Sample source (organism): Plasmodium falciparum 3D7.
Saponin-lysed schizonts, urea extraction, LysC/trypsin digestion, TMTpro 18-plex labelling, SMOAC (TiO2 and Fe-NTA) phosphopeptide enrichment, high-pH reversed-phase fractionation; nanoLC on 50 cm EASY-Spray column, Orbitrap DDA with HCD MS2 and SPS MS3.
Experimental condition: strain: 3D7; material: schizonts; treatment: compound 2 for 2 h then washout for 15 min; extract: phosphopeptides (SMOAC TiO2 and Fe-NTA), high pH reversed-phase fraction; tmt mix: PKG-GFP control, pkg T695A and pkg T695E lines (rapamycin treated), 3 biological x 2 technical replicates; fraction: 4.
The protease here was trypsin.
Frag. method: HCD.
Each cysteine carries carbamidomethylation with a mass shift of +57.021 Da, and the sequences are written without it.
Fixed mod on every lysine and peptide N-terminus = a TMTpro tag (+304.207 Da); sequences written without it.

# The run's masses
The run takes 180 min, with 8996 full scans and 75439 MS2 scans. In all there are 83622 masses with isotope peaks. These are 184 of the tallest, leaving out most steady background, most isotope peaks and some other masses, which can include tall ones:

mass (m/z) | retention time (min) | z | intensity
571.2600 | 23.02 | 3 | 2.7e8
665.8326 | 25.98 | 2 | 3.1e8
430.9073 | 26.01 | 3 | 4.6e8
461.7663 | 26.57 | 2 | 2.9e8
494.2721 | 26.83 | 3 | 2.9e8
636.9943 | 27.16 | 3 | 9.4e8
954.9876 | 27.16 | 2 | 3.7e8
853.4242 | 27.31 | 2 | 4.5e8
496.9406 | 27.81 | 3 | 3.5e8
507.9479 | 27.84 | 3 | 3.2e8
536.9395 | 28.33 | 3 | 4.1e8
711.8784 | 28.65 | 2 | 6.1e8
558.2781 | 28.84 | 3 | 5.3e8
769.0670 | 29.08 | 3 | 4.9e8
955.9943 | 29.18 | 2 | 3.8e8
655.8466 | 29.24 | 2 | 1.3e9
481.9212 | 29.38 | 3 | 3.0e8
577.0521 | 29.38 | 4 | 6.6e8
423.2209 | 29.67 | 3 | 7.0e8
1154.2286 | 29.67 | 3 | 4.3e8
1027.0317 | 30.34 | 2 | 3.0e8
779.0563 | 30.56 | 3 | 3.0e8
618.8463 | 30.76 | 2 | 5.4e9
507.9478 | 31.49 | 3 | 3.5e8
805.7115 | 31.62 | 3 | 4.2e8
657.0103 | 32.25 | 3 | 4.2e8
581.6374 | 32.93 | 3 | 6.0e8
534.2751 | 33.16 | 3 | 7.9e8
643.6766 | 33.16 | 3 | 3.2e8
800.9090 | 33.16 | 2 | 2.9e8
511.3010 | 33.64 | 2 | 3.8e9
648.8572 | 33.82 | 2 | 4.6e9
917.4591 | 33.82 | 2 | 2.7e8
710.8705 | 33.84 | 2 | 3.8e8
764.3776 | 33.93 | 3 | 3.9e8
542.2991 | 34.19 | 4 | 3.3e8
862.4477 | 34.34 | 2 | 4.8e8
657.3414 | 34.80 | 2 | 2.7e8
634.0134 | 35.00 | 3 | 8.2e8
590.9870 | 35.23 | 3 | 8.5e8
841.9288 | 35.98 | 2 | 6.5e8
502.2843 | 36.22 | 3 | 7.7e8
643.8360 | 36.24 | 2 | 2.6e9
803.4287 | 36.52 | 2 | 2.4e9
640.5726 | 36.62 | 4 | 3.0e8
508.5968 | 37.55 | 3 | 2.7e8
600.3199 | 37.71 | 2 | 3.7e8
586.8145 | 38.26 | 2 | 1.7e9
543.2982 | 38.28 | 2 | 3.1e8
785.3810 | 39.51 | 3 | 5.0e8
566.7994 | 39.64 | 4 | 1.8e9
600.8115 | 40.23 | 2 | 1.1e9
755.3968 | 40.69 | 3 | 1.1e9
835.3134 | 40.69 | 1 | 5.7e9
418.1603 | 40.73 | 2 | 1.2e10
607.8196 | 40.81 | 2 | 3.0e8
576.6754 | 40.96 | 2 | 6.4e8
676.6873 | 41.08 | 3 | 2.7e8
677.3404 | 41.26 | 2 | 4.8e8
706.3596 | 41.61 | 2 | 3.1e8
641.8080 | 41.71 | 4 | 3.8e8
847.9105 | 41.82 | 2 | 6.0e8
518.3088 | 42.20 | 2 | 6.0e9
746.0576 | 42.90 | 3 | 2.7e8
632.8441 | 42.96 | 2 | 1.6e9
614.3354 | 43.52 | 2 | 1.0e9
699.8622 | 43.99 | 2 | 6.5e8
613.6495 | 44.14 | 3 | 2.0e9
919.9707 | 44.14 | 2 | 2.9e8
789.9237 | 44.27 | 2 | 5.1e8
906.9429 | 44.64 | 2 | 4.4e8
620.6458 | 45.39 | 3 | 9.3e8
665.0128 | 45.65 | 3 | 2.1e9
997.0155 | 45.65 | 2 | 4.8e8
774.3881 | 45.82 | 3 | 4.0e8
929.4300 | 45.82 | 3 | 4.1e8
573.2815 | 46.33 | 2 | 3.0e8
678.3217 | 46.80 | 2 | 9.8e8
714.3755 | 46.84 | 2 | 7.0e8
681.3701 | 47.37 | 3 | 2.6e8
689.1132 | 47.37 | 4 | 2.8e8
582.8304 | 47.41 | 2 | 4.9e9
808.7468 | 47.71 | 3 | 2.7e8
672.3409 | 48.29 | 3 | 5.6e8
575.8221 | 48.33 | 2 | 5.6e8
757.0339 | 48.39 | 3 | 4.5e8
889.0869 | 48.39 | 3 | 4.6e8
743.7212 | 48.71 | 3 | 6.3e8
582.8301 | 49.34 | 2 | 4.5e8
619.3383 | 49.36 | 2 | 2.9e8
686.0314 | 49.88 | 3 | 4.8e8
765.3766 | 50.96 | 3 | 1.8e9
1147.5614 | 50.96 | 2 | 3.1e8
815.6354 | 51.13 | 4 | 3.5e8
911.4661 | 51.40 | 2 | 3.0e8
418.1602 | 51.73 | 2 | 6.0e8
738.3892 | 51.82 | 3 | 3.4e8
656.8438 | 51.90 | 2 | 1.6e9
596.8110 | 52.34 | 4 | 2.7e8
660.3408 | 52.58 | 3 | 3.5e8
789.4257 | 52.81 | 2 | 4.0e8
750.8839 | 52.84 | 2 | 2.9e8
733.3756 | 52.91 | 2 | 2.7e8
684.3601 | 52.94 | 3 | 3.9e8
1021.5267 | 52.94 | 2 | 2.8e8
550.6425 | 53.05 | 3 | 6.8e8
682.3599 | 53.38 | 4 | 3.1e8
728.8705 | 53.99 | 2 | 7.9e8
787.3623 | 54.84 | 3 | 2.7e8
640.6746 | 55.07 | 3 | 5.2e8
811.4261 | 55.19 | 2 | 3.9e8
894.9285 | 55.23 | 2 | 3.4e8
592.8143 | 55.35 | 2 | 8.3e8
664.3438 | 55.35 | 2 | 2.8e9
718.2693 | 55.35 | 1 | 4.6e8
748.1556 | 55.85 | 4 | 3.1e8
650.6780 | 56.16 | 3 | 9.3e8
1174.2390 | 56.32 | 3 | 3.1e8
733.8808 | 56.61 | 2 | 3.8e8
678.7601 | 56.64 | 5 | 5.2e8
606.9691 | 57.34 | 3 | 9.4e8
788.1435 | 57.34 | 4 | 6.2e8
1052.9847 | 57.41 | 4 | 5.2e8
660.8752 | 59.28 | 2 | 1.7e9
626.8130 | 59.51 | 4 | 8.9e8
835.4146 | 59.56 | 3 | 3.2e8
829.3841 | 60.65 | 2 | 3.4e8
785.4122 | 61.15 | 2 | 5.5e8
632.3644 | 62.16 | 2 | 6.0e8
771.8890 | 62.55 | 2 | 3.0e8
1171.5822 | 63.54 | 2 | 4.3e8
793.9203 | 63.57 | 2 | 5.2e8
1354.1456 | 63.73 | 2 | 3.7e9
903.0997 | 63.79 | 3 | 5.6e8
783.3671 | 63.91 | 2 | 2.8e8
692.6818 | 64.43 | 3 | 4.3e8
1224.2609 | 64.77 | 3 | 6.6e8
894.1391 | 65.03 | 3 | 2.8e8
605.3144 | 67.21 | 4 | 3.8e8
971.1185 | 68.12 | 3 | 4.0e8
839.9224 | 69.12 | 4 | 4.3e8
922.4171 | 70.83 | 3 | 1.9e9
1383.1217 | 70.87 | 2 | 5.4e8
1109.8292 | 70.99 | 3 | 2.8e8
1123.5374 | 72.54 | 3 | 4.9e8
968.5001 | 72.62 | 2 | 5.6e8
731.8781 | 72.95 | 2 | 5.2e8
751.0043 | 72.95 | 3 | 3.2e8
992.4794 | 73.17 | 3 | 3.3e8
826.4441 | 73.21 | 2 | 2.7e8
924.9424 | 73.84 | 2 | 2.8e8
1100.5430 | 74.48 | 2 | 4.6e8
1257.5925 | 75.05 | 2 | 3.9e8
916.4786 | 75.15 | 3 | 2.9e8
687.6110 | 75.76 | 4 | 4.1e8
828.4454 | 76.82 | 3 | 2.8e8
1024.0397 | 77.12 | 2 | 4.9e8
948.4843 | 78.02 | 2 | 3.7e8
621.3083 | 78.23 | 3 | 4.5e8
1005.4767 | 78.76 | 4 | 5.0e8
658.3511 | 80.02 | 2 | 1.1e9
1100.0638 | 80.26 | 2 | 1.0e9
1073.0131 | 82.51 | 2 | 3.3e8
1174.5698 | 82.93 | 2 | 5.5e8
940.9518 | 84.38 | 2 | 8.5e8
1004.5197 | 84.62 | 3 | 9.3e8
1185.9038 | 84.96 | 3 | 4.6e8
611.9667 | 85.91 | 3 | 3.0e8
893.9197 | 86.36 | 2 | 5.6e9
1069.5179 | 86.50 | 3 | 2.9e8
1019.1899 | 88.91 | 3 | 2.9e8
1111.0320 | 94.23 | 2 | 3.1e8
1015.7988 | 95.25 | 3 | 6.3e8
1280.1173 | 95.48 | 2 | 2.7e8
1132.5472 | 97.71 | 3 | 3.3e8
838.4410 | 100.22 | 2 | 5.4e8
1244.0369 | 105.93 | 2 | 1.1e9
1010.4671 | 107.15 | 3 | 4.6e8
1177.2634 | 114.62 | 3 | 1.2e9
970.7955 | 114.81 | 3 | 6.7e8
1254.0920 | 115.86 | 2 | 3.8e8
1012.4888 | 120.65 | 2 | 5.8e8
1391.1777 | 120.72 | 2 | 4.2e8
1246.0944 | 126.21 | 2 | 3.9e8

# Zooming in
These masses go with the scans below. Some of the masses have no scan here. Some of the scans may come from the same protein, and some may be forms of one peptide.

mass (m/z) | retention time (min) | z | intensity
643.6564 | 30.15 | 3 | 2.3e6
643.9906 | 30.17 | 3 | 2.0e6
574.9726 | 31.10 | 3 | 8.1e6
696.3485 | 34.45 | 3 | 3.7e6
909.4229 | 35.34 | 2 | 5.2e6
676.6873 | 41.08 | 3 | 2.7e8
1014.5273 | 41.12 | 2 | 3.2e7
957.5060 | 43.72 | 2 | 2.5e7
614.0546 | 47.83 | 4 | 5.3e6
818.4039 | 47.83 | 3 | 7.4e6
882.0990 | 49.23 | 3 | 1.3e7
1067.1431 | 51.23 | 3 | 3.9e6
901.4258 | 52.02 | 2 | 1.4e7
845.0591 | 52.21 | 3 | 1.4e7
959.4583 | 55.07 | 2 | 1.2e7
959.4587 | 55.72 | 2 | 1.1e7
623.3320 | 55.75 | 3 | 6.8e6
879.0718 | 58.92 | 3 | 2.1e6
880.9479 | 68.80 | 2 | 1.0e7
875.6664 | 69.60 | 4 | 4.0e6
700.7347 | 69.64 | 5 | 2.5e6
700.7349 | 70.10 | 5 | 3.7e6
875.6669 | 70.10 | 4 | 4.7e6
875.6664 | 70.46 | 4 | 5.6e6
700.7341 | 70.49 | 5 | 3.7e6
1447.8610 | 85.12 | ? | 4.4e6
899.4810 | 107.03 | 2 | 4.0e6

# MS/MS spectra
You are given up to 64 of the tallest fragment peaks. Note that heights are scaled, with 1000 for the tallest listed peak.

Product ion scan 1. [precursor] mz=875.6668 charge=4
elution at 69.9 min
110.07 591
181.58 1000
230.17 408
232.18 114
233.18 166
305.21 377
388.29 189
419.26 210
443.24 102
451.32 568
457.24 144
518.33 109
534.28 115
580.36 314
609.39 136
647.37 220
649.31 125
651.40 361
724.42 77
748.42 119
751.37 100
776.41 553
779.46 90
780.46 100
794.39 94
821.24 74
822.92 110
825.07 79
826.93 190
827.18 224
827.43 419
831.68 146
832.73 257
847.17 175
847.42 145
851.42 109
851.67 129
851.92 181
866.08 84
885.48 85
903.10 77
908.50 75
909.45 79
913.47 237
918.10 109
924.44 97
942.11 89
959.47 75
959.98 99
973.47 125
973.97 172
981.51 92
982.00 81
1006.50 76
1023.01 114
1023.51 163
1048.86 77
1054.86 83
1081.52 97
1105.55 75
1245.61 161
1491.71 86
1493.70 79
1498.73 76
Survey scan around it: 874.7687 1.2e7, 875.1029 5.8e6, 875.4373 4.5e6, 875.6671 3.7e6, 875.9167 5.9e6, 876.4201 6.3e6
Top candidate: NVEEHPYECVREVVHS(+79.97)ENEQAEK - 99%
From: Serine/threonine-protein phosphatase (PF3D7_1018200, C6S3C9)
Fragment matches: [(110.07, "imm H"), (305.21, "intact tag"), (419.26, "b1"), (451.32, "y1"), (457.24, "b5++"), (518.33, "b2"), (580.36, "y2"), (647.37, "b3"), (649.31, "b13+++"), (651.40, "y3"), (748.42, "a4"), (776.41, "b4"), (779.46, "y4"), (885.48, "a5"), (908.50, "y5"), (913.47, "b5"), (973.47, "b13++"), (973.97, "b13++ M+1"), (1023.01, "b14++"), (1023.51, "b14++ M+1")]

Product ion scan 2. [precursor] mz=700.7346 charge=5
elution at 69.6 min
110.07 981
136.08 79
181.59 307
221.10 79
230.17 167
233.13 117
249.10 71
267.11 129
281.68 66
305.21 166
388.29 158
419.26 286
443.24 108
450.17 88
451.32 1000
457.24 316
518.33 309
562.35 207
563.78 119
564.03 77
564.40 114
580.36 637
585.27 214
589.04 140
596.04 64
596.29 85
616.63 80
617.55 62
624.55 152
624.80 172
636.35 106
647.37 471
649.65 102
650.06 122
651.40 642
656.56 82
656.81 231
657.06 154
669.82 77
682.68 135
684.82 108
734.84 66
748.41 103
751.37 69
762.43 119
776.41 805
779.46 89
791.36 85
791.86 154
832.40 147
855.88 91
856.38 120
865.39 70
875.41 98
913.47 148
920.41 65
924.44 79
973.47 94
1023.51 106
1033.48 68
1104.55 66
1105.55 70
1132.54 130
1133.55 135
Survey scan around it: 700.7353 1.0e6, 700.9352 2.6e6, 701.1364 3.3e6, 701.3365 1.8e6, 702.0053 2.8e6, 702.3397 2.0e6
The same neutral mass as scan 1, at another charge and at about the same time. Recurring here: that scan's b4, b5, b5++, b13++, y1, y2, y3 and y4.
Top candidate: NVEEHPYECVREVVHS(+79.97)ENEQAEK - 90%
From: Serine/threonine-protein phosphatase (PF3D7_1018200, C6S3C9)
Fragment matches: [(110.07, "imm H"), (136.08, "imm Y"), (249.10, "internal EH-H2O"), (267.11, "internal EH"), (281.68, "y2-H2O++"), (305.21, "intact tag"), (419.26, "b1"), (451.32, "y1"), (457.24, "b5++"), (518.33, "b2"), (562.35, "y2-H2O"), (580.36, "y2"), (647.37, "b3"), (651.40, "y3"), (748.41, "a4"), (762.43, "y4-NH3"), (776.41, "b4"), (779.46, "y4"), (913.47, "b5"), (973.47, "b13++")]

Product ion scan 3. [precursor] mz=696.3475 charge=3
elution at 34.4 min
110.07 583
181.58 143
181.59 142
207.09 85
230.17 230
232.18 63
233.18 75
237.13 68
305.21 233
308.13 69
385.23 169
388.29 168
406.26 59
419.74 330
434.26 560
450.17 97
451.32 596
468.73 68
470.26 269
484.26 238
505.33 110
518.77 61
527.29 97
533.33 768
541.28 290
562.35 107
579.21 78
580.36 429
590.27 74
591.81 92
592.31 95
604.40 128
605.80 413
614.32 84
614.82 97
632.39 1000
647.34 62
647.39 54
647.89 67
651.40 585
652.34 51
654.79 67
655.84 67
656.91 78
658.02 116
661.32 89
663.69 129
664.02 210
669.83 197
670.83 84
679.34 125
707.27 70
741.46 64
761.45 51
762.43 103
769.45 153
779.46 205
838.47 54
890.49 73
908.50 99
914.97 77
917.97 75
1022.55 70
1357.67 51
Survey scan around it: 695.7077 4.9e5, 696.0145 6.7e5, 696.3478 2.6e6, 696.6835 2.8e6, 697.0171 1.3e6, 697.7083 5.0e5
Relative to scan 2, the neutral mass is about 1412.62 Da lighter. Shared peaks include scan 2's y1, y2, y3 and y4.
Top candidate: EVVHS(+79.97)ENEQAEK - 99%
From: Serine/threonine-protein phosphatase (PF3D7_1018200, C6S3C9)
Fragment matches: [(110.07, "imm H"), (237.13, "internal VH"), (305.21, "intact tag"), (385.23, "b4++"), (406.26, "a1"), (419.74, "b5-H3PO4++"), (434.26, "b1"), (451.32, "y1"), (468.73, "b5++"), (484.26, "b6-H3PO4++"), (505.33, "a2"), (533.33, "b2"), (541.28, "b7-H3PO4++"), (562.35, "y2-H2O"), (580.36, "y2"), (590.27, "b7++"), (604.40, "a3"), (605.80, "b8-H3PO4++"), (632.39, "b3"), (651.40, "y3"), (654.79, "b8++"), (663.69, "parent-H3PO4+++"), (664.02, "parent-H3PO4+++ M+1"), (669.83, "b9-H3PO4++"), (679.34, "y9-H3PO4++"), (741.46, "a4"), (761.45, "y4-H2O"), (762.43, "y4-NH3"), (769.45, "b4"), (779.46, "y4"), (838.47, "b5-H3PO4"), (890.49, "y5-H2O"), (908.50, "y5"), (1022.55, "y6"), (1357.67, "y9-H3PO4")]

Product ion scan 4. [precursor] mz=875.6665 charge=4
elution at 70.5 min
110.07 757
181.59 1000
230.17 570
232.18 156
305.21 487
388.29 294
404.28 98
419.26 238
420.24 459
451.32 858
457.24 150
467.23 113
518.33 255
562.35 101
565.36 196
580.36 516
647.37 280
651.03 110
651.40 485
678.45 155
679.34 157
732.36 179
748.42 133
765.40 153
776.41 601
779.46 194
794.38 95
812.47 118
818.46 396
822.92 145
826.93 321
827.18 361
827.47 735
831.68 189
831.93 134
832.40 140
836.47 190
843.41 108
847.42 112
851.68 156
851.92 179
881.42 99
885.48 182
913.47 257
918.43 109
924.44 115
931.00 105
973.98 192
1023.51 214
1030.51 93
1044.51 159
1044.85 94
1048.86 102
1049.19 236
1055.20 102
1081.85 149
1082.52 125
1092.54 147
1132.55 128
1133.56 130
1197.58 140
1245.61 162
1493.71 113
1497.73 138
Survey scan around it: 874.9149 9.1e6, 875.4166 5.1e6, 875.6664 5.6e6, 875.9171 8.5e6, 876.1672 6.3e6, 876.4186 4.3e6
The same neutral mass as scan 2, at another charge. The peaks in common include that scan's b3, b4, b5, b5++, y1, y2, y3 and y4.
Top candidate: NVEEHPYECVREVVHS(+79.97)ENEQAEK - 85%
From: Serine/threonine-protein phosphatase (PF3D7_1018200, C6S3C9)
Fragment matches: [(110.07, "imm H"), (305.21, "intact tag"), (419.26, "b1"), (451.32, "y1"), (457.24, "b5++"), (518.33, "b2"), (562.35, "y2-H2O"), (580.36, "y2"), (647.37, "b3"), (651.40, "y3"), (679.34, "y9-H3PO4++"), (748.42, "a4"), (776.41, "b4"), (779.46, "y4"), (885.48, "a5"), (913.47, "b5")]

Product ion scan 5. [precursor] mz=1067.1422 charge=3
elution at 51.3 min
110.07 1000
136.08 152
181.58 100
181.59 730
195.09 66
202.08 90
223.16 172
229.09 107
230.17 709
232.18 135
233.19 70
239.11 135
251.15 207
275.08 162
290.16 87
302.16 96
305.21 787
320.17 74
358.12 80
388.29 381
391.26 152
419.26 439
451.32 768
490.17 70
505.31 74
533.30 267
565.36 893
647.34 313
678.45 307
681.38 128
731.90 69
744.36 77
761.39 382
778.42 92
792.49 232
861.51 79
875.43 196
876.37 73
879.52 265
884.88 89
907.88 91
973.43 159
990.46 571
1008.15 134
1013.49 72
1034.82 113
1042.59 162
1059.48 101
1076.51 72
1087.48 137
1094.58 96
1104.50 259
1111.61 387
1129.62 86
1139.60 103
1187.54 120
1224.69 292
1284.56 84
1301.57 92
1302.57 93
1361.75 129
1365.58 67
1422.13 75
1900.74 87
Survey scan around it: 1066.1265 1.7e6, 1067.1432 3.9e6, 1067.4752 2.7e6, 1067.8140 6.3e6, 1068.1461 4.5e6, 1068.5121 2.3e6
Top candidate: NNNNNDNM(+15.99)NCNTHIS(+79.97)YSNINK - 99%
From: Serine/threonine-protein phosphatase (PF3D7_1018200, C6S3C9)
Fragment matches: [(110.07, "imm H"), (136.08, "imm Y"), (202.08, "internal SN"), (223.16, "internal HI-CO"), (229.09, "internal NN"), (239.11, "internal TH"), (251.15, "internal HI"), (275.08, "internal NC"), (305.21, "intact tag"), (391.26, "a1"), (419.26, "b1"), (451.32, "y1"), (490.17, "internal NCNT"), (505.31, "a2"), (533.30, "b2"), (565.36, "y2"), (647.34, "b3"), (678.45, "y3"), (681.38, "y9-H3PO4++"), (731.90, "y10-H3PO4++"), (744.36, "b4-NH3"), (761.39, "b4"), (792.49, "y4"), (861.51, "y5-H2O"), (875.43, "b5"), (879.52, "y5"), (973.43, "b6-NH3"), (990.46, "b6"), (1042.59, "y6"), (1076.51, "a7"), (1087.48, "b7-NH3"), (1104.50, "b7"), (1111.61, "y7-H3PO4"), (1187.54, "b8-CH4SO"), (1224.69, "y8-H3PO4"), (1361.75, "y9-H3PO4"), (1365.58, "b9")]

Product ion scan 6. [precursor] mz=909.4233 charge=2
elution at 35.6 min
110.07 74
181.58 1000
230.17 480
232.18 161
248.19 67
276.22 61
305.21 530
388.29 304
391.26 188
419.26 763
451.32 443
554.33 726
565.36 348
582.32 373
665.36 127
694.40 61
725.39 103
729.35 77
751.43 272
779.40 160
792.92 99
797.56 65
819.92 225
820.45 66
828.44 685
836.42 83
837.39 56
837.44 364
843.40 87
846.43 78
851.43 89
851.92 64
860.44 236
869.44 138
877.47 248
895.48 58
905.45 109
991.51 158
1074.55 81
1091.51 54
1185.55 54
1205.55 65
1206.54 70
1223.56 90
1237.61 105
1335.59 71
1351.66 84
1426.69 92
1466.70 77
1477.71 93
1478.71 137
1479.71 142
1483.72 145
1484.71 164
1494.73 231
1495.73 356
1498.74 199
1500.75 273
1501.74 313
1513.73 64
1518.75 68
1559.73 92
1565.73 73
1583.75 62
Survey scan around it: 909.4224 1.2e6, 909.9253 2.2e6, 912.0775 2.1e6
Top candidate: NYM(+15.99)NGS(+79.97)GENK - 99%
From: Serine/threonine-protein phosphatase (PF3D7_1018200, C6S3C9)
Fragment matches: [(305.21, "intact tag"), (391.26, "a1"), (419.26, "b1"), (451.32, "y1"), (554.33, "a2"), (565.36, "y2"), (582.32, "b2"), (665.36, "b3-CH4SO"), (694.40, "y3"), (729.35, "b3"), (751.43, "y4"), (779.40, "b4-CH4SO"), (820.45, "y5-H3PO4"), (836.42, "b5-CH4SO"), (843.40, "b4"), (860.44, "parent-H3PO4++"), (877.47, "y6-H3PO4"), (991.51, "y7-H3PO4"), (1335.59, "y9-CH4SO")]

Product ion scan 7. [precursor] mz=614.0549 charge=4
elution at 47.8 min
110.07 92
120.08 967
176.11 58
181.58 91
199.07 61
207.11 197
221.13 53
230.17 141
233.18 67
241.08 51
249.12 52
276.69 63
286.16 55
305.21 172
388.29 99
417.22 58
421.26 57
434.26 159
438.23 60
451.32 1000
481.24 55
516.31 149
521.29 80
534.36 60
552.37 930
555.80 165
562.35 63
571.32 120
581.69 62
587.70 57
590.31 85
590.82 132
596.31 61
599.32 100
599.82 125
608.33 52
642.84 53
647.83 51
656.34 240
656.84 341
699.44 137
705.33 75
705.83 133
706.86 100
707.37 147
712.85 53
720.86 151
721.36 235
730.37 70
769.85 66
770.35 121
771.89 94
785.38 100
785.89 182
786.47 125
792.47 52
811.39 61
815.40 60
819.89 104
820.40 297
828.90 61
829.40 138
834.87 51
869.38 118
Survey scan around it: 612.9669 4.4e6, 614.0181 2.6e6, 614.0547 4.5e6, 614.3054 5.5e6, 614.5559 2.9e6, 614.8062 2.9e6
Top candidate: EHIRSNS(+79.97)SNEESFTK - 85%; EHIRSNSS(+79.97)NEESFTK - 5%; EHIRS(+79.97)NSSNEESFTK - 5%
The doubt is over which residue is modified.
From: Serine/threonine-protein phosphatase (PF3D7_1018200, C6S3C9)
Fragment matches, assuming the first: [(110.07, "imm H"), (120.08, "imm F"), (221.13, "internal FT-CO"), (249.12, "internal FT"), (276.69, "y2++"), (286.16, "b2++"), (305.21, "intact tag"), (434.26, "b1"), (451.32, "y1"), (521.29, "b6++"), (534.36, "y2-H2O"), (552.37, "y2"), (555.80, "b7-H3PO4++"), (571.32, "b2"), (599.32, "b8-H3PO4++"), (599.82, "b8-H3PO4++ M+1"), (656.34, "b9-H3PO4++"), (656.84, "b9-H3PO4++ M+1"), (699.44, "y3"), (705.33, "b9++"), (720.86, "b10-H3PO4++"), (721.36, "b10-H3PO4++ M+1"), (769.85, "b10++"), (770.35, "b10++ M+1"), (785.38, "b11-H3PO4++"), (785.89, "b11-H3PO4++ M+1"), (786.47, "y4"), (828.90, "b12-H3PO4++")]

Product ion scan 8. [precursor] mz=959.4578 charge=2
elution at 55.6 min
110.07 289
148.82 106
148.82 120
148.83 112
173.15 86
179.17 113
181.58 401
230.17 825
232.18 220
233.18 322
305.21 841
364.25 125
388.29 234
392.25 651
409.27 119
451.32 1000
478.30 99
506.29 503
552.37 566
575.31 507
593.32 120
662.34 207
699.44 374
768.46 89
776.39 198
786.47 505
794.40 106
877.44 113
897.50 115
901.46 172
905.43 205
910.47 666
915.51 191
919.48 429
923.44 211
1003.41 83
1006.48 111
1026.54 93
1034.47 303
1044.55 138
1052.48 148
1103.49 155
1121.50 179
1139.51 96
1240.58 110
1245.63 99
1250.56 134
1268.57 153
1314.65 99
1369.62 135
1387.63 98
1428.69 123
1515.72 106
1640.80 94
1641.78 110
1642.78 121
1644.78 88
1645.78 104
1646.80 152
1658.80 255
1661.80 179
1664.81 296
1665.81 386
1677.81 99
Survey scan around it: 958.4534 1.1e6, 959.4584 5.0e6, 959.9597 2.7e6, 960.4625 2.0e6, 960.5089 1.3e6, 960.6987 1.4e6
Relative to scan 7, this peptide measures about 535.29 Da lighter. Recurring here: that scan's y1, y2, y3 and y4.
Top candidate: SNS(+79.97)SNEESFTK - 55%; SNSS(+79.97)NEESFTK - 45%
The doubt is over which residue is modified.
From: Serine/threonine-protein phosphatase (PF3D7_1018200, C6S3C9)
Fragment matches, assuming the first: [(305.21, "intact tag"), (364.25, "a1"), (392.25, "b1"), (451.32, "y1"), (478.30, "a2"), (506.29, "b2"), (552.37, "y2"), (575.31, "b3-H3PO4"), (662.34, "b4-H3PO4"), (699.44, "y3"), (768.46, "y4-H2O"), (776.39, "b5-H3PO4"), (786.47, "y4"), (897.50, "y5-H2O"), (905.43, "b6-H3PO4"), (910.47, "parent-H3PO4++"), (915.51, "y5"), (1003.41, "b6"), (1026.54, "y6-H2O"), (1034.47, "b7-H3PO4"), (1044.55, "y6"), (1121.50, "b8-H3PO4"), (1245.63, "y8"), (1268.57, "b9-H3PO4"), (1314.65, "y9-H3PO4"), (1369.62, "b10-H3PO4"), (1428.69, "y10-H3PO4")]

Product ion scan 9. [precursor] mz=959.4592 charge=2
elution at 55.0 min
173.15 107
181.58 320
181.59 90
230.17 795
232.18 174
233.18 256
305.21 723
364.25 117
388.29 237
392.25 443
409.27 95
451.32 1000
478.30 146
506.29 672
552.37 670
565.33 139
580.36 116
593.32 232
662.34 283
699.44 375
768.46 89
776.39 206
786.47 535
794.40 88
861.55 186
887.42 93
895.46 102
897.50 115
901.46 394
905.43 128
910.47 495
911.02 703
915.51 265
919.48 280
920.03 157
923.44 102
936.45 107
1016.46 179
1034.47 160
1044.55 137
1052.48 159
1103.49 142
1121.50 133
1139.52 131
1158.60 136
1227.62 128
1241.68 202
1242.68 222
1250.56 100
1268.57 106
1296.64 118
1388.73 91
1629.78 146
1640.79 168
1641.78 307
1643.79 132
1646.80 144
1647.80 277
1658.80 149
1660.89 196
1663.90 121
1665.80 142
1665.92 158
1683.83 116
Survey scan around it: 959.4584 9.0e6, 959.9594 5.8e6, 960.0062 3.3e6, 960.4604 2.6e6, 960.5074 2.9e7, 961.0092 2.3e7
Against scan 7, this peptide measures about 535.29 Da lighter. The peaks in common include scan 7's y1, y2, y3 and y4.
Top candidate: SNSS(+79.97)NEESFTK - 99%
From: Serine/threonine-protein phosphatase (PF3D7_1018200, C6S3C9)
Fragment matches: [(305.21, "intact tag"), (364.25, "a1"), (392.25, "b1"), (451.32, "y1"), (478.30, "a2"), (506.29, "b2"), (552.37, "y2"), (565.33, "a3"), (593.32, "b3"), (662.34, "b4-H3PO4"), (699.44, "y3"), (768.46, "y4-H2O"), (776.39, "b5-H3PO4"), (786.47, "y4"), (897.50, "y5-H2O"), (905.43, "b6-H3PO4"), (910.47, "parent-H3PO4++"), (915.51, "y5"), (1034.47, "b7-H3PO4"), (1044.55, "y6"), (1121.50, "b8-H3PO4"), (1158.60, "y7"), (1227.62, "y8-H3PO4"), (1268.57, "b9-H3PO4")]

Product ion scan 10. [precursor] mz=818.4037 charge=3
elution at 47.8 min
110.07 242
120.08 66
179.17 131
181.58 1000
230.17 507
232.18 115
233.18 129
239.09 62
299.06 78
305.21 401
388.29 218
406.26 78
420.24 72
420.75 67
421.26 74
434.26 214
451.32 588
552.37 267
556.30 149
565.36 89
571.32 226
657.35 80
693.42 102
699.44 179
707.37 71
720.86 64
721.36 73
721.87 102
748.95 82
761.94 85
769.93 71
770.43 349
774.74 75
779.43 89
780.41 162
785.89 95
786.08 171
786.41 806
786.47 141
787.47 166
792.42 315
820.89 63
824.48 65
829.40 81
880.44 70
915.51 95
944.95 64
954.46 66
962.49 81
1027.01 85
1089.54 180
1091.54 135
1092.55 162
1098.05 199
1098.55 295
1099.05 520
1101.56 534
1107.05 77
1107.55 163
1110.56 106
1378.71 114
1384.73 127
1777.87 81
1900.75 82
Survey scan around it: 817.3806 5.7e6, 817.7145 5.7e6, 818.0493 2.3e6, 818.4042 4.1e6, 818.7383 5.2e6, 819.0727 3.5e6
Top candidate: EHIRSNS(+79.97)SNEESFTK - 40%; EHIRSNSS(+79.97)NEESFTK - 35%; EHIRS(+79.97)NSSNEESFTK - 25%
The doubt is over which residue is modified.
From: Serine/threonine-protein phosphatase (PF3D7_1018200, C6S3C9)
Fragment matches, assuming the first: [(110.07, "imm H"), (120.08, "imm F"), (305.21, "intact tag"), (406.26, "a1"), (420.75, "b4++"), (434.26, "b1"), (451.32, "y1"), (552.37, "y2"), (571.32, "b2"), (699.44, "y3"), (720.86, "b10-H3PO4++"), (721.36, "b10-H3PO4++ M+1"), (721.87, "b10-H3PO4++ M+2"), (786.47, "y4"), (915.51, "y5")]

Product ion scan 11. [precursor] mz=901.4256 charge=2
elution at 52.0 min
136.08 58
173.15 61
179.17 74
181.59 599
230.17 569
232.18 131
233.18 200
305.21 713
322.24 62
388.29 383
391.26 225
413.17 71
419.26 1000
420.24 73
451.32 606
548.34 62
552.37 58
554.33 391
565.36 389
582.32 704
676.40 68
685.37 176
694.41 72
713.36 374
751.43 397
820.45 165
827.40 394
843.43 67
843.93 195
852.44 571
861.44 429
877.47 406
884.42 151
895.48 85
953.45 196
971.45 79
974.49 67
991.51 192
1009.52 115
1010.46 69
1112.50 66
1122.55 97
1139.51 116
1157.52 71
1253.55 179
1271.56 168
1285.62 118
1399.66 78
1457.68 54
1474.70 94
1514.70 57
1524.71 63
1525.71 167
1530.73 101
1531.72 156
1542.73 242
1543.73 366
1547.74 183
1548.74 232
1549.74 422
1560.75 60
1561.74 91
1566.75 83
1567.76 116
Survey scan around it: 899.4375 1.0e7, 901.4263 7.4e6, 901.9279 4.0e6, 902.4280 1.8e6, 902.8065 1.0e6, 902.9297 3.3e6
Relative to scan 6, this peptide measures about 16.00 Da lighter. Recurring here: that scan's b1, b2, y1, y2, y3 and y4. Shifted by that mass: that scan's b3 to 713.36, b4 to 827.40.
Top candidate: NYMNGS(+79.97)GENK - 99%
From: Serine/threonine-protein phosphatase (PF3D7_1018200, C6S3C9)
Fragment matches: [(136.08, "imm Y"), (305.21, "intact tag"), (391.26, "a1"), (419.26, "b1"), (451.32, "y1"), (548.34, "y2-NH3"), (554.33, "a2"), (565.36, "y2"), (582.32, "b2"), (676.40, "y3-H2O"), (685.37, "a3"), (694.41, "y3"), (713.36, "b3"), (751.43, "y4"), (820.45, "y5-H3PO4"), (827.40, "b4"), (852.44, "parent-H3PO4++"), (877.47, "y6-H3PO4"), (884.42, "b5"), (953.45, "b6-H3PO4"), (991.51, "y7-H3PO4"), (1010.46, "b7-H3PO4"), (1122.55, "y8-H3PO4"), (1139.51, "b8-H3PO4"), (1253.55, "b9-H3PO4"), (1285.62, "y9-H3PO4")]

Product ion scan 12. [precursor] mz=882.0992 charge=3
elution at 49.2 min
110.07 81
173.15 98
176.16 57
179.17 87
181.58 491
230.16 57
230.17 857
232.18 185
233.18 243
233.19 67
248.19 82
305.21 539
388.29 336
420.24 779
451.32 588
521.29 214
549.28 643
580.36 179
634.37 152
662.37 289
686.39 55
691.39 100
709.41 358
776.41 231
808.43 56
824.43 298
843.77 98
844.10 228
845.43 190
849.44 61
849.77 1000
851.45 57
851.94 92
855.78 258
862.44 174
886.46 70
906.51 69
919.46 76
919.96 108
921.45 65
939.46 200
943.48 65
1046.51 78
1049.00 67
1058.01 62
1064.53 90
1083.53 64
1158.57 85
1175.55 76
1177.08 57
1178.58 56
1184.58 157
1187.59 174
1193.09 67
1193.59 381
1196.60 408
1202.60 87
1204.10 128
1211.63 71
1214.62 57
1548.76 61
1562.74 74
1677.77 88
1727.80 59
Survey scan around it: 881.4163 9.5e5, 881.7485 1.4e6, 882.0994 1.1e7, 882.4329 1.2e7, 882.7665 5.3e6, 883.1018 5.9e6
Top candidate: DEINS(+79.97)SNEKDDEEK - 95%
From: Serine/threonine-protein phosphatase (PF3D7_1018200, C6S3C9)
Fragment matches: [(305.21, "intact tag"), (420.24, "b1"), (451.32, "y1"), (521.29, "a2"), (549.28, "b2"), (580.36, "y2"), (634.37, "a3"), (662.37, "b3"), (686.39, "y6++"), (691.39, "y3-H2O"), (709.41, "y3"), (776.41, "b4"), (824.43, "y4"), (845.43, "b5-H3PO4"), (849.44, "parent-H3PO4+++"), (851.45, "y9++"), (851.94, "y9++ M+1"), (919.46, "b11-H3PO4++"), (919.96, "b11-H3PO4++ M+1"), (921.45, "y5-H2O"), (939.46, "y5"), (1046.51, "b7-H3PO4"), (1175.55, "b8-H3PO4")]

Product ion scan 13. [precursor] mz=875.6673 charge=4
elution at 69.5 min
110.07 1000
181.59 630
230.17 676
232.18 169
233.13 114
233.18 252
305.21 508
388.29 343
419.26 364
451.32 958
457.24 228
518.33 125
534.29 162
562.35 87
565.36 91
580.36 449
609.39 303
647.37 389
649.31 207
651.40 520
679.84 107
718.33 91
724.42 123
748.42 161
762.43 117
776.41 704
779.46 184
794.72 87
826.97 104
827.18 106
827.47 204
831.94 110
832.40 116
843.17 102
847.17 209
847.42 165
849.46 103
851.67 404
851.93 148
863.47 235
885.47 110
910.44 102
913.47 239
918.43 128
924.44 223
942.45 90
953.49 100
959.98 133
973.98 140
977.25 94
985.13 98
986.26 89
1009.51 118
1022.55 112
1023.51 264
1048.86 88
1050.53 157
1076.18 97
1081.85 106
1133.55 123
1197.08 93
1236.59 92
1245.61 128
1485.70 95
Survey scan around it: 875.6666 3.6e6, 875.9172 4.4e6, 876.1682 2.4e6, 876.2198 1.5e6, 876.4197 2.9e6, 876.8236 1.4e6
The same precursor as scan 1 and at about the same time. The peaks in common include scan 1's b4, b5, b5++, b13+++, y1, y2, y3 and y4.
Top candidate: NVEEHPYECVREVVHS(+79.97)ENEQAEK - 95%
From: Serine/threonine-protein phosphatase (PF3D7_1018200, C6S3C9)
Fragment matches: [(110.07, "imm H"), (305.21, "intact tag"), (419.26, "b1"), (451.32, "y1"), (457.24, "b5++"), (518.33, "b2"), (562.35, "y2-H2O"), (580.36, "y2"), (647.37, "b3"), (649.31, "b13+++"), (651.40, "y3"), (748.42, "a4"), (762.43, "y4-NH3"), (776.41, "b4"), (779.46, "y4"), (885.47, "a5"), (913.47, "b5"), (1022.55, "y6"), (1050.53, "y15-H3PO4++")]

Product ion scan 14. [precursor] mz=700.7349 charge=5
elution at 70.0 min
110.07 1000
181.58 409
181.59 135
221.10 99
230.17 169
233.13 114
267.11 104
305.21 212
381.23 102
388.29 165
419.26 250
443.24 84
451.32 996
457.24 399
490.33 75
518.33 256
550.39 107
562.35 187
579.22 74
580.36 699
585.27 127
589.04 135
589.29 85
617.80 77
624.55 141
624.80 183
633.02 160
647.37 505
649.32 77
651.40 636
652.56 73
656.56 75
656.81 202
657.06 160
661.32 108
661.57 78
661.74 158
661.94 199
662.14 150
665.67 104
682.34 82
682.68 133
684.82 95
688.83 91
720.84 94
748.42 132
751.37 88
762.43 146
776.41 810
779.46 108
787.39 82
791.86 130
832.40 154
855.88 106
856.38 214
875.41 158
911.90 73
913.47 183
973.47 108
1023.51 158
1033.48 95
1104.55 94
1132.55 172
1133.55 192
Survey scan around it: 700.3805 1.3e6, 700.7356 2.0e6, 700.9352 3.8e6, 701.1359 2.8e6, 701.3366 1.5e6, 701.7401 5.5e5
Same neutral mass as scan 1, at another charge and at about the same time. The peaks in common include that scan's b5, b5++, b13++, b13+++, y1, y2, y3 and y4.
Top candidate: NVEEHPYECVREVVHS(+79.97)ENEQAEK - 98%
From: Serine/threonine-protein phosphatase (PF3D7_1018200, C6S3C9)
Fragment matches: [(110.07, "imm H"), (267.11, "internal EH"), (305.21, "intact tag"), (381.23, "y4-H2O++"), (419.26, "b1"), (451.32, "y1"), (457.24, "b5++"), (490.33, "a2"), (518.33, "b2"), (562.35, "y2-H2O"), (580.36, "y2"), (647.37, "b3"), (649.32, "b13+++"), (651.40, "y3"), (682.34, "b14+++"), (682.68, "b14+++ M+1"), (748.42, "a4"), (762.43, "y4-NH3"), (776.41, "b4"), (779.46, "y4"), (913.47, "b5"), (973.47, "b13++")]

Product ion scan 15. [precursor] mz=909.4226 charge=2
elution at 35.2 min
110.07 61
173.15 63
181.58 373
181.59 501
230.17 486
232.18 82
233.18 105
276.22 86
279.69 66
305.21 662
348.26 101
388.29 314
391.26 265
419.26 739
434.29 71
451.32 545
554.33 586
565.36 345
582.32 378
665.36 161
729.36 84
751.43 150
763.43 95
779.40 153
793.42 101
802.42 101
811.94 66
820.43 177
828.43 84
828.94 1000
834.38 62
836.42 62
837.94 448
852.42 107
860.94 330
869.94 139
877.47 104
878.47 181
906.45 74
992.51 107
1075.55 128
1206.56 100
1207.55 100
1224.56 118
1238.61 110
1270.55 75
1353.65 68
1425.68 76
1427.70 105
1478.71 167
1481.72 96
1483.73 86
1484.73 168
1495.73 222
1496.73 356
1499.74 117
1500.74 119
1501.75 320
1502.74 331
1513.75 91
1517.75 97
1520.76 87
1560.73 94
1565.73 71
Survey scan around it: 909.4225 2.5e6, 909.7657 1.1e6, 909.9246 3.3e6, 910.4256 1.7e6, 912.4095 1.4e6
Same precursor as scan 6 and at about the same time. The peaks in common include scan 6's b1, b2, b3, y1, y2 and y4.
Top candidate: NYM(+15.99)NGS(+79.97)GENK - 99%
From: Serine/threonine-protein phosphatase (PF3D7_1018200, C6S3C9)
Fragment matches: [(305.21, "intact tag"), (391.26, "a1"), (419.26, "b1"), (434.29, "y1-NH3"), (451.32, "y1"), (554.33, "a2"), (565.36, "y2"), (582.32, "b2"), (665.36, "b3-CH4SO"), (729.36, "b3"), (751.43, "y4"), (779.40, "b4-CH4SO"), (877.47, "y6-H3PO4")]

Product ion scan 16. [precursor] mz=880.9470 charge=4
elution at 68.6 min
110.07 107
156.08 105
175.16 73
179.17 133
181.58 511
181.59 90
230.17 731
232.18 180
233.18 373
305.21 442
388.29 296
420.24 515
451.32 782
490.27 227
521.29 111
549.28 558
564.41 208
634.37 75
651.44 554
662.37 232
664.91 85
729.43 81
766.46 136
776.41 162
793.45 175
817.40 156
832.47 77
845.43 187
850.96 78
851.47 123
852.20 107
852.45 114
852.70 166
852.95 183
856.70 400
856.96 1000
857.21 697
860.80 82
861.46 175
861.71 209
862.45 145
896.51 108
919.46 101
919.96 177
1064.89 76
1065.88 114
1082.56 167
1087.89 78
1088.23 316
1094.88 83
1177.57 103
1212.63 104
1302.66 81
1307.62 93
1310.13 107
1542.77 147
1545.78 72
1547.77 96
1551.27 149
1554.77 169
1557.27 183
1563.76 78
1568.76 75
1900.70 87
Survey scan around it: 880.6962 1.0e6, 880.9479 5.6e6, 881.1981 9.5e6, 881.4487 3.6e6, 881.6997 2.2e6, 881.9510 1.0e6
Compared with scan 12, the neutral mass is about 876.48 Da heavier. Shared peaks include scan 12's b1, b2, b3, b4 and y1.
Top candidate: DEINS(+79.97)SNEKDDEEKEDSLK - 70%; DEINSS(+79.97)NEKDDEEKEDSLK - 30%
The doubt is over which residue is modified.
From: Serine/threonine-protein phosphatase (PF3D7_1018200, C6S3C9)
Fragment matches, assuming the first: [(305.21, "intact tag"), (420.24, "b1"), (451.32, "y1"), (521.29, "a2"), (549.28, "b2"), (564.41, "y2"), (634.37, "a3"), (651.44, "y3"), (662.37, "b3"), (766.46, "y4"), (776.41, "b4"), (793.45, "y8++"), (845.43, "b5-H3PO4"), (850.96, "y9++"), (851.47, "y9++ M+1"), (919.46, "b11-H3PO4++"), (919.96, "b11-H3PO4++ M+1"), (1542.77, "y18-NH3++"), (1551.27, "y18++")]

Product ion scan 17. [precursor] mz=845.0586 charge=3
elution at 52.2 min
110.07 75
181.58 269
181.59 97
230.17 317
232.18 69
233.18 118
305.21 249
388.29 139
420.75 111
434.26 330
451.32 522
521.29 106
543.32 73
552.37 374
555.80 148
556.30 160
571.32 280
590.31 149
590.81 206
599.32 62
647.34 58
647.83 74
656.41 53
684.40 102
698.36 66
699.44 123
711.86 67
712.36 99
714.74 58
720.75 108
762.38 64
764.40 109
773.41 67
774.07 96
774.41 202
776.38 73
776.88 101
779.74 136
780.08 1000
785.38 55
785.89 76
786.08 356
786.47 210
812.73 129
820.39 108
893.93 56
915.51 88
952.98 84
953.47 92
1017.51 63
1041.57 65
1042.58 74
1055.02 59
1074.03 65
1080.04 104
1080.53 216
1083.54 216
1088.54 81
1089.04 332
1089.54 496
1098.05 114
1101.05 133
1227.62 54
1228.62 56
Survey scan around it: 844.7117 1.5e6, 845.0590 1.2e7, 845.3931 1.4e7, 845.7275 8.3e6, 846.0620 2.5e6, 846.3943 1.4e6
Against scan 7, the neutral mass is about 79.96 Da heavier. Recurring here: that scan's b1, b2, b6++, y1, y2, y3 and y4.
Top candidate: EHIRSNS(+79.97)S(+79.97)NEESFTK - 90%; EHIRSNS(+79.97)SNEES(+79.97)FTK - 5%
The doubt is over which residue is modified.
From: Serine/threonine-protein phosphatase (PF3D7_1018200, C6S3C9)
Fragment matches, assuming the first: [(110.07, "imm H"), (305.21, "intact tag"), (420.75, "b4++"), (434.26, "b1"), (451.32, "y1"), (521.29, "b6++"), (543.32, "a2"), (552.37, "y2"), (555.80, "b7-H3PO4++"), (556.30, "b7-H3PO4++ M+1"), (571.32, "b2"), (656.41, "a3"), (684.40, "b3"), (699.44, "y3"), (786.47, "y4"), (915.51, "y5"), (1041.57, "b6"), (1042.58, "b6 M+1"), (1227.62, "y8-H3PO4"), (1228.62, "y8-H3PO4 M+1")]

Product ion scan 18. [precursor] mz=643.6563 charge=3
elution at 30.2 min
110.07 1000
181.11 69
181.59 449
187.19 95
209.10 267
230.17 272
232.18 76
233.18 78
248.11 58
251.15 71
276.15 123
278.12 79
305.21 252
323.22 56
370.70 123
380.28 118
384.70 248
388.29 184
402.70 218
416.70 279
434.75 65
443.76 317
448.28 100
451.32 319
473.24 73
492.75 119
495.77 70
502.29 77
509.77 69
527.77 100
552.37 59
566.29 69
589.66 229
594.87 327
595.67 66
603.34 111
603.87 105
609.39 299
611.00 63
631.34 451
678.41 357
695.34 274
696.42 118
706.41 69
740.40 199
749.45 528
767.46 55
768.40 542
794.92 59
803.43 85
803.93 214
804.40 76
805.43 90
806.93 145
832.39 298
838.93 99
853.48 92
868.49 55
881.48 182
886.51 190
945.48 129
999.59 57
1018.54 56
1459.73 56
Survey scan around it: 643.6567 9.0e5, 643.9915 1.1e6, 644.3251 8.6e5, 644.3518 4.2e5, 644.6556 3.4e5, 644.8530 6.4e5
Top candidate: M(+15.99)NEHIHAS(+79.97)GTK - 99%
From: Serine/threonine-protein phosphatase (PF3D7_1018200, C6S3C9)
Fragment matches: [(110.07, "imm H"), (305.21, "intact tag"), (416.70, "b4++"), (443.76, "y6-H3PO4++"), (451.32, "y1"), (473.24, "b5++"), (492.75, "y6++"), (502.29, "b2-CH4SO"), (552.37, "y2"), (566.29, "b2"), (609.39, "y3"), (611.00, "parent-H3PO4+++"), (631.34, "b3-CH4SO"), (678.41, "y4-H3PO4"), (695.34, "b3"), (749.45, "y5-H3PO4"), (768.40, "b4-CH4SO"), (804.40, "a4"), (832.39, "b4"), (881.48, "b5-CH4SO"), (886.51, "y6-H3PO4"), (945.48, "b5"), (999.59, "y7-H3PO4"), (1018.54, "b6-CH4SO")]

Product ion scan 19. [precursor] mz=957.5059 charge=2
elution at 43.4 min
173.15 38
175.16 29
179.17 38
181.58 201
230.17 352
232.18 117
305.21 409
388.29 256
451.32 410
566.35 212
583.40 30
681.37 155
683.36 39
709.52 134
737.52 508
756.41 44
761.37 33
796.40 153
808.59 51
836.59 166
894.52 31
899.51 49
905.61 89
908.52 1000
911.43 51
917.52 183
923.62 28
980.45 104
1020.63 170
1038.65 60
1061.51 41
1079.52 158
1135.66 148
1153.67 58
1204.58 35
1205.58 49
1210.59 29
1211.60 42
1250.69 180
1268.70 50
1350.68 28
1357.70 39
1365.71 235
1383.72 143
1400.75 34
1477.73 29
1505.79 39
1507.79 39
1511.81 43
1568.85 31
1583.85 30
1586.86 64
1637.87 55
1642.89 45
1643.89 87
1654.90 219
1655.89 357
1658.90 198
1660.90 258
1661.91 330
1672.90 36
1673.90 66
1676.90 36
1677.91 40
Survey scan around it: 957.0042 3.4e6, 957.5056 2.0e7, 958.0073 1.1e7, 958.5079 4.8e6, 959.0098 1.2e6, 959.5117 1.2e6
Top candidate: KVS(+79.97)DDDDK - 99%
From: Serine/threonine-protein phosphatase (PF3D7_1018200, C6S3C9)
Fragment matches: [(305.21, "intact tag"), (451.32, "y1"), (566.35, "y2"), (681.37, "y3"), (683.36, "b7-H3PO4++"), (709.52, "a1"), (737.52, "b1"), (796.40, "y4"), (808.59, "a2"), (836.59, "b2"), (905.61, "b3-H3PO4"), (908.52, "parent-H3PO4++"), (911.43, "y5"), (980.45, "y6-H3PO4"), (1020.63, "b4-H3PO4"), (1079.52, "y7-H3PO4"), (1135.66, "b5-H3PO4"), (1250.69, "b6-H3PO4"), (1365.71, "b7-H3PO4")]

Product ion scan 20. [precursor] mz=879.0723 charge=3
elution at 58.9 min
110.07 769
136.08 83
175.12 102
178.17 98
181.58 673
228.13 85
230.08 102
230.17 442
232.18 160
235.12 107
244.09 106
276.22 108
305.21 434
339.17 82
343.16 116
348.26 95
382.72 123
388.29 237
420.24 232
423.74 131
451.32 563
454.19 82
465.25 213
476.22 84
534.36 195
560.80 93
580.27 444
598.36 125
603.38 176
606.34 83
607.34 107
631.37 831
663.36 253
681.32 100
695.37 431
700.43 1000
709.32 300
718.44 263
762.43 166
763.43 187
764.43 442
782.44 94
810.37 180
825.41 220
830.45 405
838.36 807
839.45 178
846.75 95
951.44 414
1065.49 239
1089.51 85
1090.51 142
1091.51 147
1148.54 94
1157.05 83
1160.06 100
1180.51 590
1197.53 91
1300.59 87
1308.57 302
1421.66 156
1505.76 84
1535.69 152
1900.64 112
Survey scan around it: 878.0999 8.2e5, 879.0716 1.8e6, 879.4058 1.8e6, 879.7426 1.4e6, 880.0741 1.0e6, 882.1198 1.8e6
Top candidate: CDEELNDQLNTHPS(+79.97)M(+15.99)K - 95%
From: Serine/threonine-protein phosphatase (PF3D7_1018200, C6S3C9)
Fragment matches: [(110.07, "imm H"), (305.21, "intact tag"), (343.16, "internal LND"), (382.72, "y4-H3PO4++"), (451.32, "y1"), (465.25, "b1"), (534.36, "y2-CH4SO"), (580.27, "b2"), (598.36, "y2"), (681.32, "a3"), (709.32, "b3"), (764.43, "y4-H3PO4"), (810.37, "a4"), (838.36, "b4"), (951.44, "b5"), (1065.49, "b6"), (1180.51, "b7"), (1197.53, "y7-NH3"), (1308.57, "b8"), (1421.66, "b9"), (1535.69, "b10")]

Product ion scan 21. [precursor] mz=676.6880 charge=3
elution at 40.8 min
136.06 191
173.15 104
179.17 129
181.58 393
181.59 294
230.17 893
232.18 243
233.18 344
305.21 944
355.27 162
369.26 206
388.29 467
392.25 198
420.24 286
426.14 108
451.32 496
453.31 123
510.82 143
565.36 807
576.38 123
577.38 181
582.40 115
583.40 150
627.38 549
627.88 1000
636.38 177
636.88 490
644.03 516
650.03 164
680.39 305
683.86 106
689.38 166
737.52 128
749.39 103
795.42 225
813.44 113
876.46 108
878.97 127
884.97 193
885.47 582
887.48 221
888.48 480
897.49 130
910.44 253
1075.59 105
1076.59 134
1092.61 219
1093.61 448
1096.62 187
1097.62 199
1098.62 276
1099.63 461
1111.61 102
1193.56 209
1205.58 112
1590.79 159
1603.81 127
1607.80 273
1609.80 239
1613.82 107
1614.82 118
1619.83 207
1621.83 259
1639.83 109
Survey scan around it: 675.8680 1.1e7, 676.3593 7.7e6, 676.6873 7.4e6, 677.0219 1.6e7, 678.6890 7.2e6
Top candidate: KVS(+79.97)DDDDNK - 99%
From: Serine/threonine-protein phosphatase (PF3D7_1018200, C6S3C9)
Fragment matches: [(305.21, "intact tag"), (369.26, "b1++"), (451.32, "y1"), (453.31, "b3-H3PO4++"), (510.82, "b4-H3PO4++"), (565.36, "y2"), (644.03, "parent-H3PO4+++"), (680.39, "y3"), (737.52, "b1"), (795.42, "y4"), (910.44, "y5"), (1193.56, "y8-H3PO4")]

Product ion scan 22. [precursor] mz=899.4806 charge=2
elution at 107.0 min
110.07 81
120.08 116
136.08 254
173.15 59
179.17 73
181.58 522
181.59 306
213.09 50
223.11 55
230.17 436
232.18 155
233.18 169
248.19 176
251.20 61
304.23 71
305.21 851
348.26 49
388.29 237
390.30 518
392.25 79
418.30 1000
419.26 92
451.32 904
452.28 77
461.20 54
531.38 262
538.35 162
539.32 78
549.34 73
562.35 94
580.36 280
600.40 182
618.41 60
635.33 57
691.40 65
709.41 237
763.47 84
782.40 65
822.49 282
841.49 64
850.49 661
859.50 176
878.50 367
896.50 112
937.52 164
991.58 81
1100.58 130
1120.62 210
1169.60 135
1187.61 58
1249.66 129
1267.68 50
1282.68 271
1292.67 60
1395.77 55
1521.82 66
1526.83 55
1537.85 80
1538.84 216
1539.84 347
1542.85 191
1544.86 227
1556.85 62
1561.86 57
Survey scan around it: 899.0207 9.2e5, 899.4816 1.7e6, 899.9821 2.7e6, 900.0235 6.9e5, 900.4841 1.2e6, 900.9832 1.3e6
Top candidate: IIS(+79.97)YDLEEK - 99%
From: Serine/threonine-protein phosphatase (PF3D7_1018200, C6S3C9)
Fragment matches: [(136.08, "imm Y"), (305.21, "intact tag"), (390.30, "a1"), (418.30, "b1"), (451.32, "y1"), (531.38, "b2"), (562.35, "y2-H2O"), (580.36, "y2"), (600.40, "b3-H3PO4"), (691.40, "y3-H2O"), (709.41, "y3"), (763.47, "b4-H3PO4"), (822.49, "y4"), (850.49, "parent-H3PO4++"), (878.50, "b5-H3PO4"), (937.52, "y5"), (991.58, "b6-H3PO4"), (1100.58, "y6"), (1120.62, "b7-H3PO4"), (1169.60, "y7-H3PO4"), (1249.66, "b8-H3PO4"), (1282.68, "y8-H3PO4")]

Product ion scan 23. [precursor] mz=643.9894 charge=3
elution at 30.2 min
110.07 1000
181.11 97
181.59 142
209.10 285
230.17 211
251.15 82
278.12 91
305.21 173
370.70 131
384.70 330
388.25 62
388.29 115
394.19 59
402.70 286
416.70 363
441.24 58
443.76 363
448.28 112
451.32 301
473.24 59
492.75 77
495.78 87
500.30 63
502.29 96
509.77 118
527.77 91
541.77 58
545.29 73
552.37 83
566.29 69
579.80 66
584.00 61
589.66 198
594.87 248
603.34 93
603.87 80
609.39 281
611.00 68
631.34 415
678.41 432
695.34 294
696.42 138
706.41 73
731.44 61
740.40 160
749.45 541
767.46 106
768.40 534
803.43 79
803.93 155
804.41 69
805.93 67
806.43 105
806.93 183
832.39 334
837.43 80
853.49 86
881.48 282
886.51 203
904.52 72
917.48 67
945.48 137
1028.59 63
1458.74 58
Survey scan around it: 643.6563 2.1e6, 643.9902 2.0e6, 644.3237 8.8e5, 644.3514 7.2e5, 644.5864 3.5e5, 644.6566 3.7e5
Top candidate: M(+15.99)NEHIHAS(+79.97)GTK isolated at M+1 - 99%
From: Serine/threonine-protein phosphatase (PF3D7_1018200, C6S3C9)
Fragment matches: [(110.07, "imm H"), (181.11, "internal HA-CO"), (209.10, "internal HA"), (251.15, "internal HI"), (305.21, "intact tag"), (416.70, "b4++"), (443.76, "y6-H3PO4++"), (451.32, "y1"), (473.24, "b5++"), (492.75, "y6++"), (500.30, "y7-H3PO4++"), (502.29, "b2-CH4SO"), (541.77, "b6++"), (552.37, "y2"), (566.29, "b2"), (609.39, "y3"), (611.00, "parent-H3PO4+++"), (631.34, "b3-CH4SO"), (678.41, "y4-H3PO4"), (695.34, "b3"), (749.45, "y5-H3PO4"), (768.40, "b4-CH4SO"), (832.39, "b4"), (881.48, "b5-CH4SO"), (886.51, "y6-H3PO4"), (917.48, "a5"), (945.48, "b5")]

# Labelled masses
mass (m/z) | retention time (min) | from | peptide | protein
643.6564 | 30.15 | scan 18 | M(+15.99)NEHIHAS(+79.97)GTK | Serine/threonine-protein phosphatase (C6S3C9)
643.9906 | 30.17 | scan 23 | M(+15.99)NEHIHAS(+79.97)GTK isolated at M+1 | Serine/threonine-protein phosphatase (C6S3C9)
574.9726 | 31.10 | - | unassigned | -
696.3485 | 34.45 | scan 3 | EVVHS(+79.97)ENEQAEK | Serine/threonine-protein phosphatase (C6S3C9)
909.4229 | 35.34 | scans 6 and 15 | NYM(+15.99)NGS(+79.97)GENK | Serine/threonine-protein phosphatase (C6S3C9)
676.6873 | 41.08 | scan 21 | KVS(+79.97)DDDDNK | Serine/threonine-protein phosphatase (C6S3C9)
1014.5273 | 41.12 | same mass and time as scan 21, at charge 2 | KVS(+79.97)DDDDNK | Serine/threonine-protein phosphatase (C6S3C9)
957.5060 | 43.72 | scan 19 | KVS(+79.97)DDDDK | Serine/threonine-protein phosphatase (C6S3C9)
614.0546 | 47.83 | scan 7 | EHIRSNS(+79.97)SNEESFTK (site uncertain) | Serine/threonine-protein phosphatase (C6S3C9)
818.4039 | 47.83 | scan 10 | EHIRSNS(+79.97)SNEESFTK (site uncertain) | Serine/threonine-protein phosphatase (C6S3C9)
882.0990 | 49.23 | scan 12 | DEINS(+79.97)SNEKDDEEK | Serine/threonine-protein phosphatase (C6S3C9)
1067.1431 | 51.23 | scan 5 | NNNNNDNM(+15.99)NCNTHIS(+79.97)YSNINK | Serine/threonine-protein phosphatase (C6S3C9)
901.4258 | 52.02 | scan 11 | NYMNGS(+79.97)GENK | Serine/threonine-protein phosphatase (C6S3C9)
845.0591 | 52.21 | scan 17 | EHIRSNS(+79.97)S(+79.97)NEESFTK (site uncertain) | Serine/threonine-protein phosphatase (C6S3C9)
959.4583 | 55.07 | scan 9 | SNSS(+79.97)NEESFTK | Serine/threonine-protein phosphatase (C6S3C9)
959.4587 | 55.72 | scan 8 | SNS(+79.97)SNEESFTK (site uncertain) | Serine/threonine-protein phosphatase (C6S3C9)
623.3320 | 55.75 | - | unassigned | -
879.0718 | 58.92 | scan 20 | CDEELNDQLNTHPS(+79.97)M(+15.99)K | Serine/threonine-protein phosphatase (C6S3C9)
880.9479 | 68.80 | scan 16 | DEINS(+79.97)SNEKDDEEKEDSLK (site uncertain) | Serine/threonine-protein phosphatase (C6S3C9)
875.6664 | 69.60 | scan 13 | NVEEHPYECVREVVHS(+79.97)ENEQAEK | Serine/threonine-protein phosphatase (C6S3C9)
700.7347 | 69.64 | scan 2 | NVEEHPYECVREVVHS(+79.97)ENEQAEK | Serine/threonine-protein phosphatase (C6S3C9)
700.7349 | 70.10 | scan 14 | NVEEHPYECVREVVHS(+79.97)ENEQAEK | Serine/threonine-protein phosphatase (C6S3C9)
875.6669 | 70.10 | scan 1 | NVEEHPYECVREVVHS(+79.97)ENEQAEK | Serine/threonine-protein phosphatase (C6S3C9)
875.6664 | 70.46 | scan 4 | NVEEHPYECVREVVHS(+79.97)ENEQAEK | Serine/threonine-protein phosphatase (C6S3C9)
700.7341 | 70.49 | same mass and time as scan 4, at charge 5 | NVEEHPYECVREVVHS(+79.97)ENEQAEK | Serine/threonine-protein phosphatase (C6S3C9)
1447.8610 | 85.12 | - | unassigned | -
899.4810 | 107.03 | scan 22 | IIS(+79.97)YDLEEK | Serine/threonine-protein phosphatase (C6S3C9)

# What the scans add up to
- Scans 1, 2, 3, 4, 5, 6, 7, 8, 9, 10, 11, 12, 13, 14, 15, 16, 17, 18, 19, 20, 21, 22 and 23: 13 peptides of Serine/threonine-protein phosphatase (PF3D7_1018200, C6S3C9). These scans cover residues 273-283, 320-328, 370-386, 818-840, 951-965, 969-987, 1068-1088, 1626-1641 and 1657-1666 of its 2166 residues.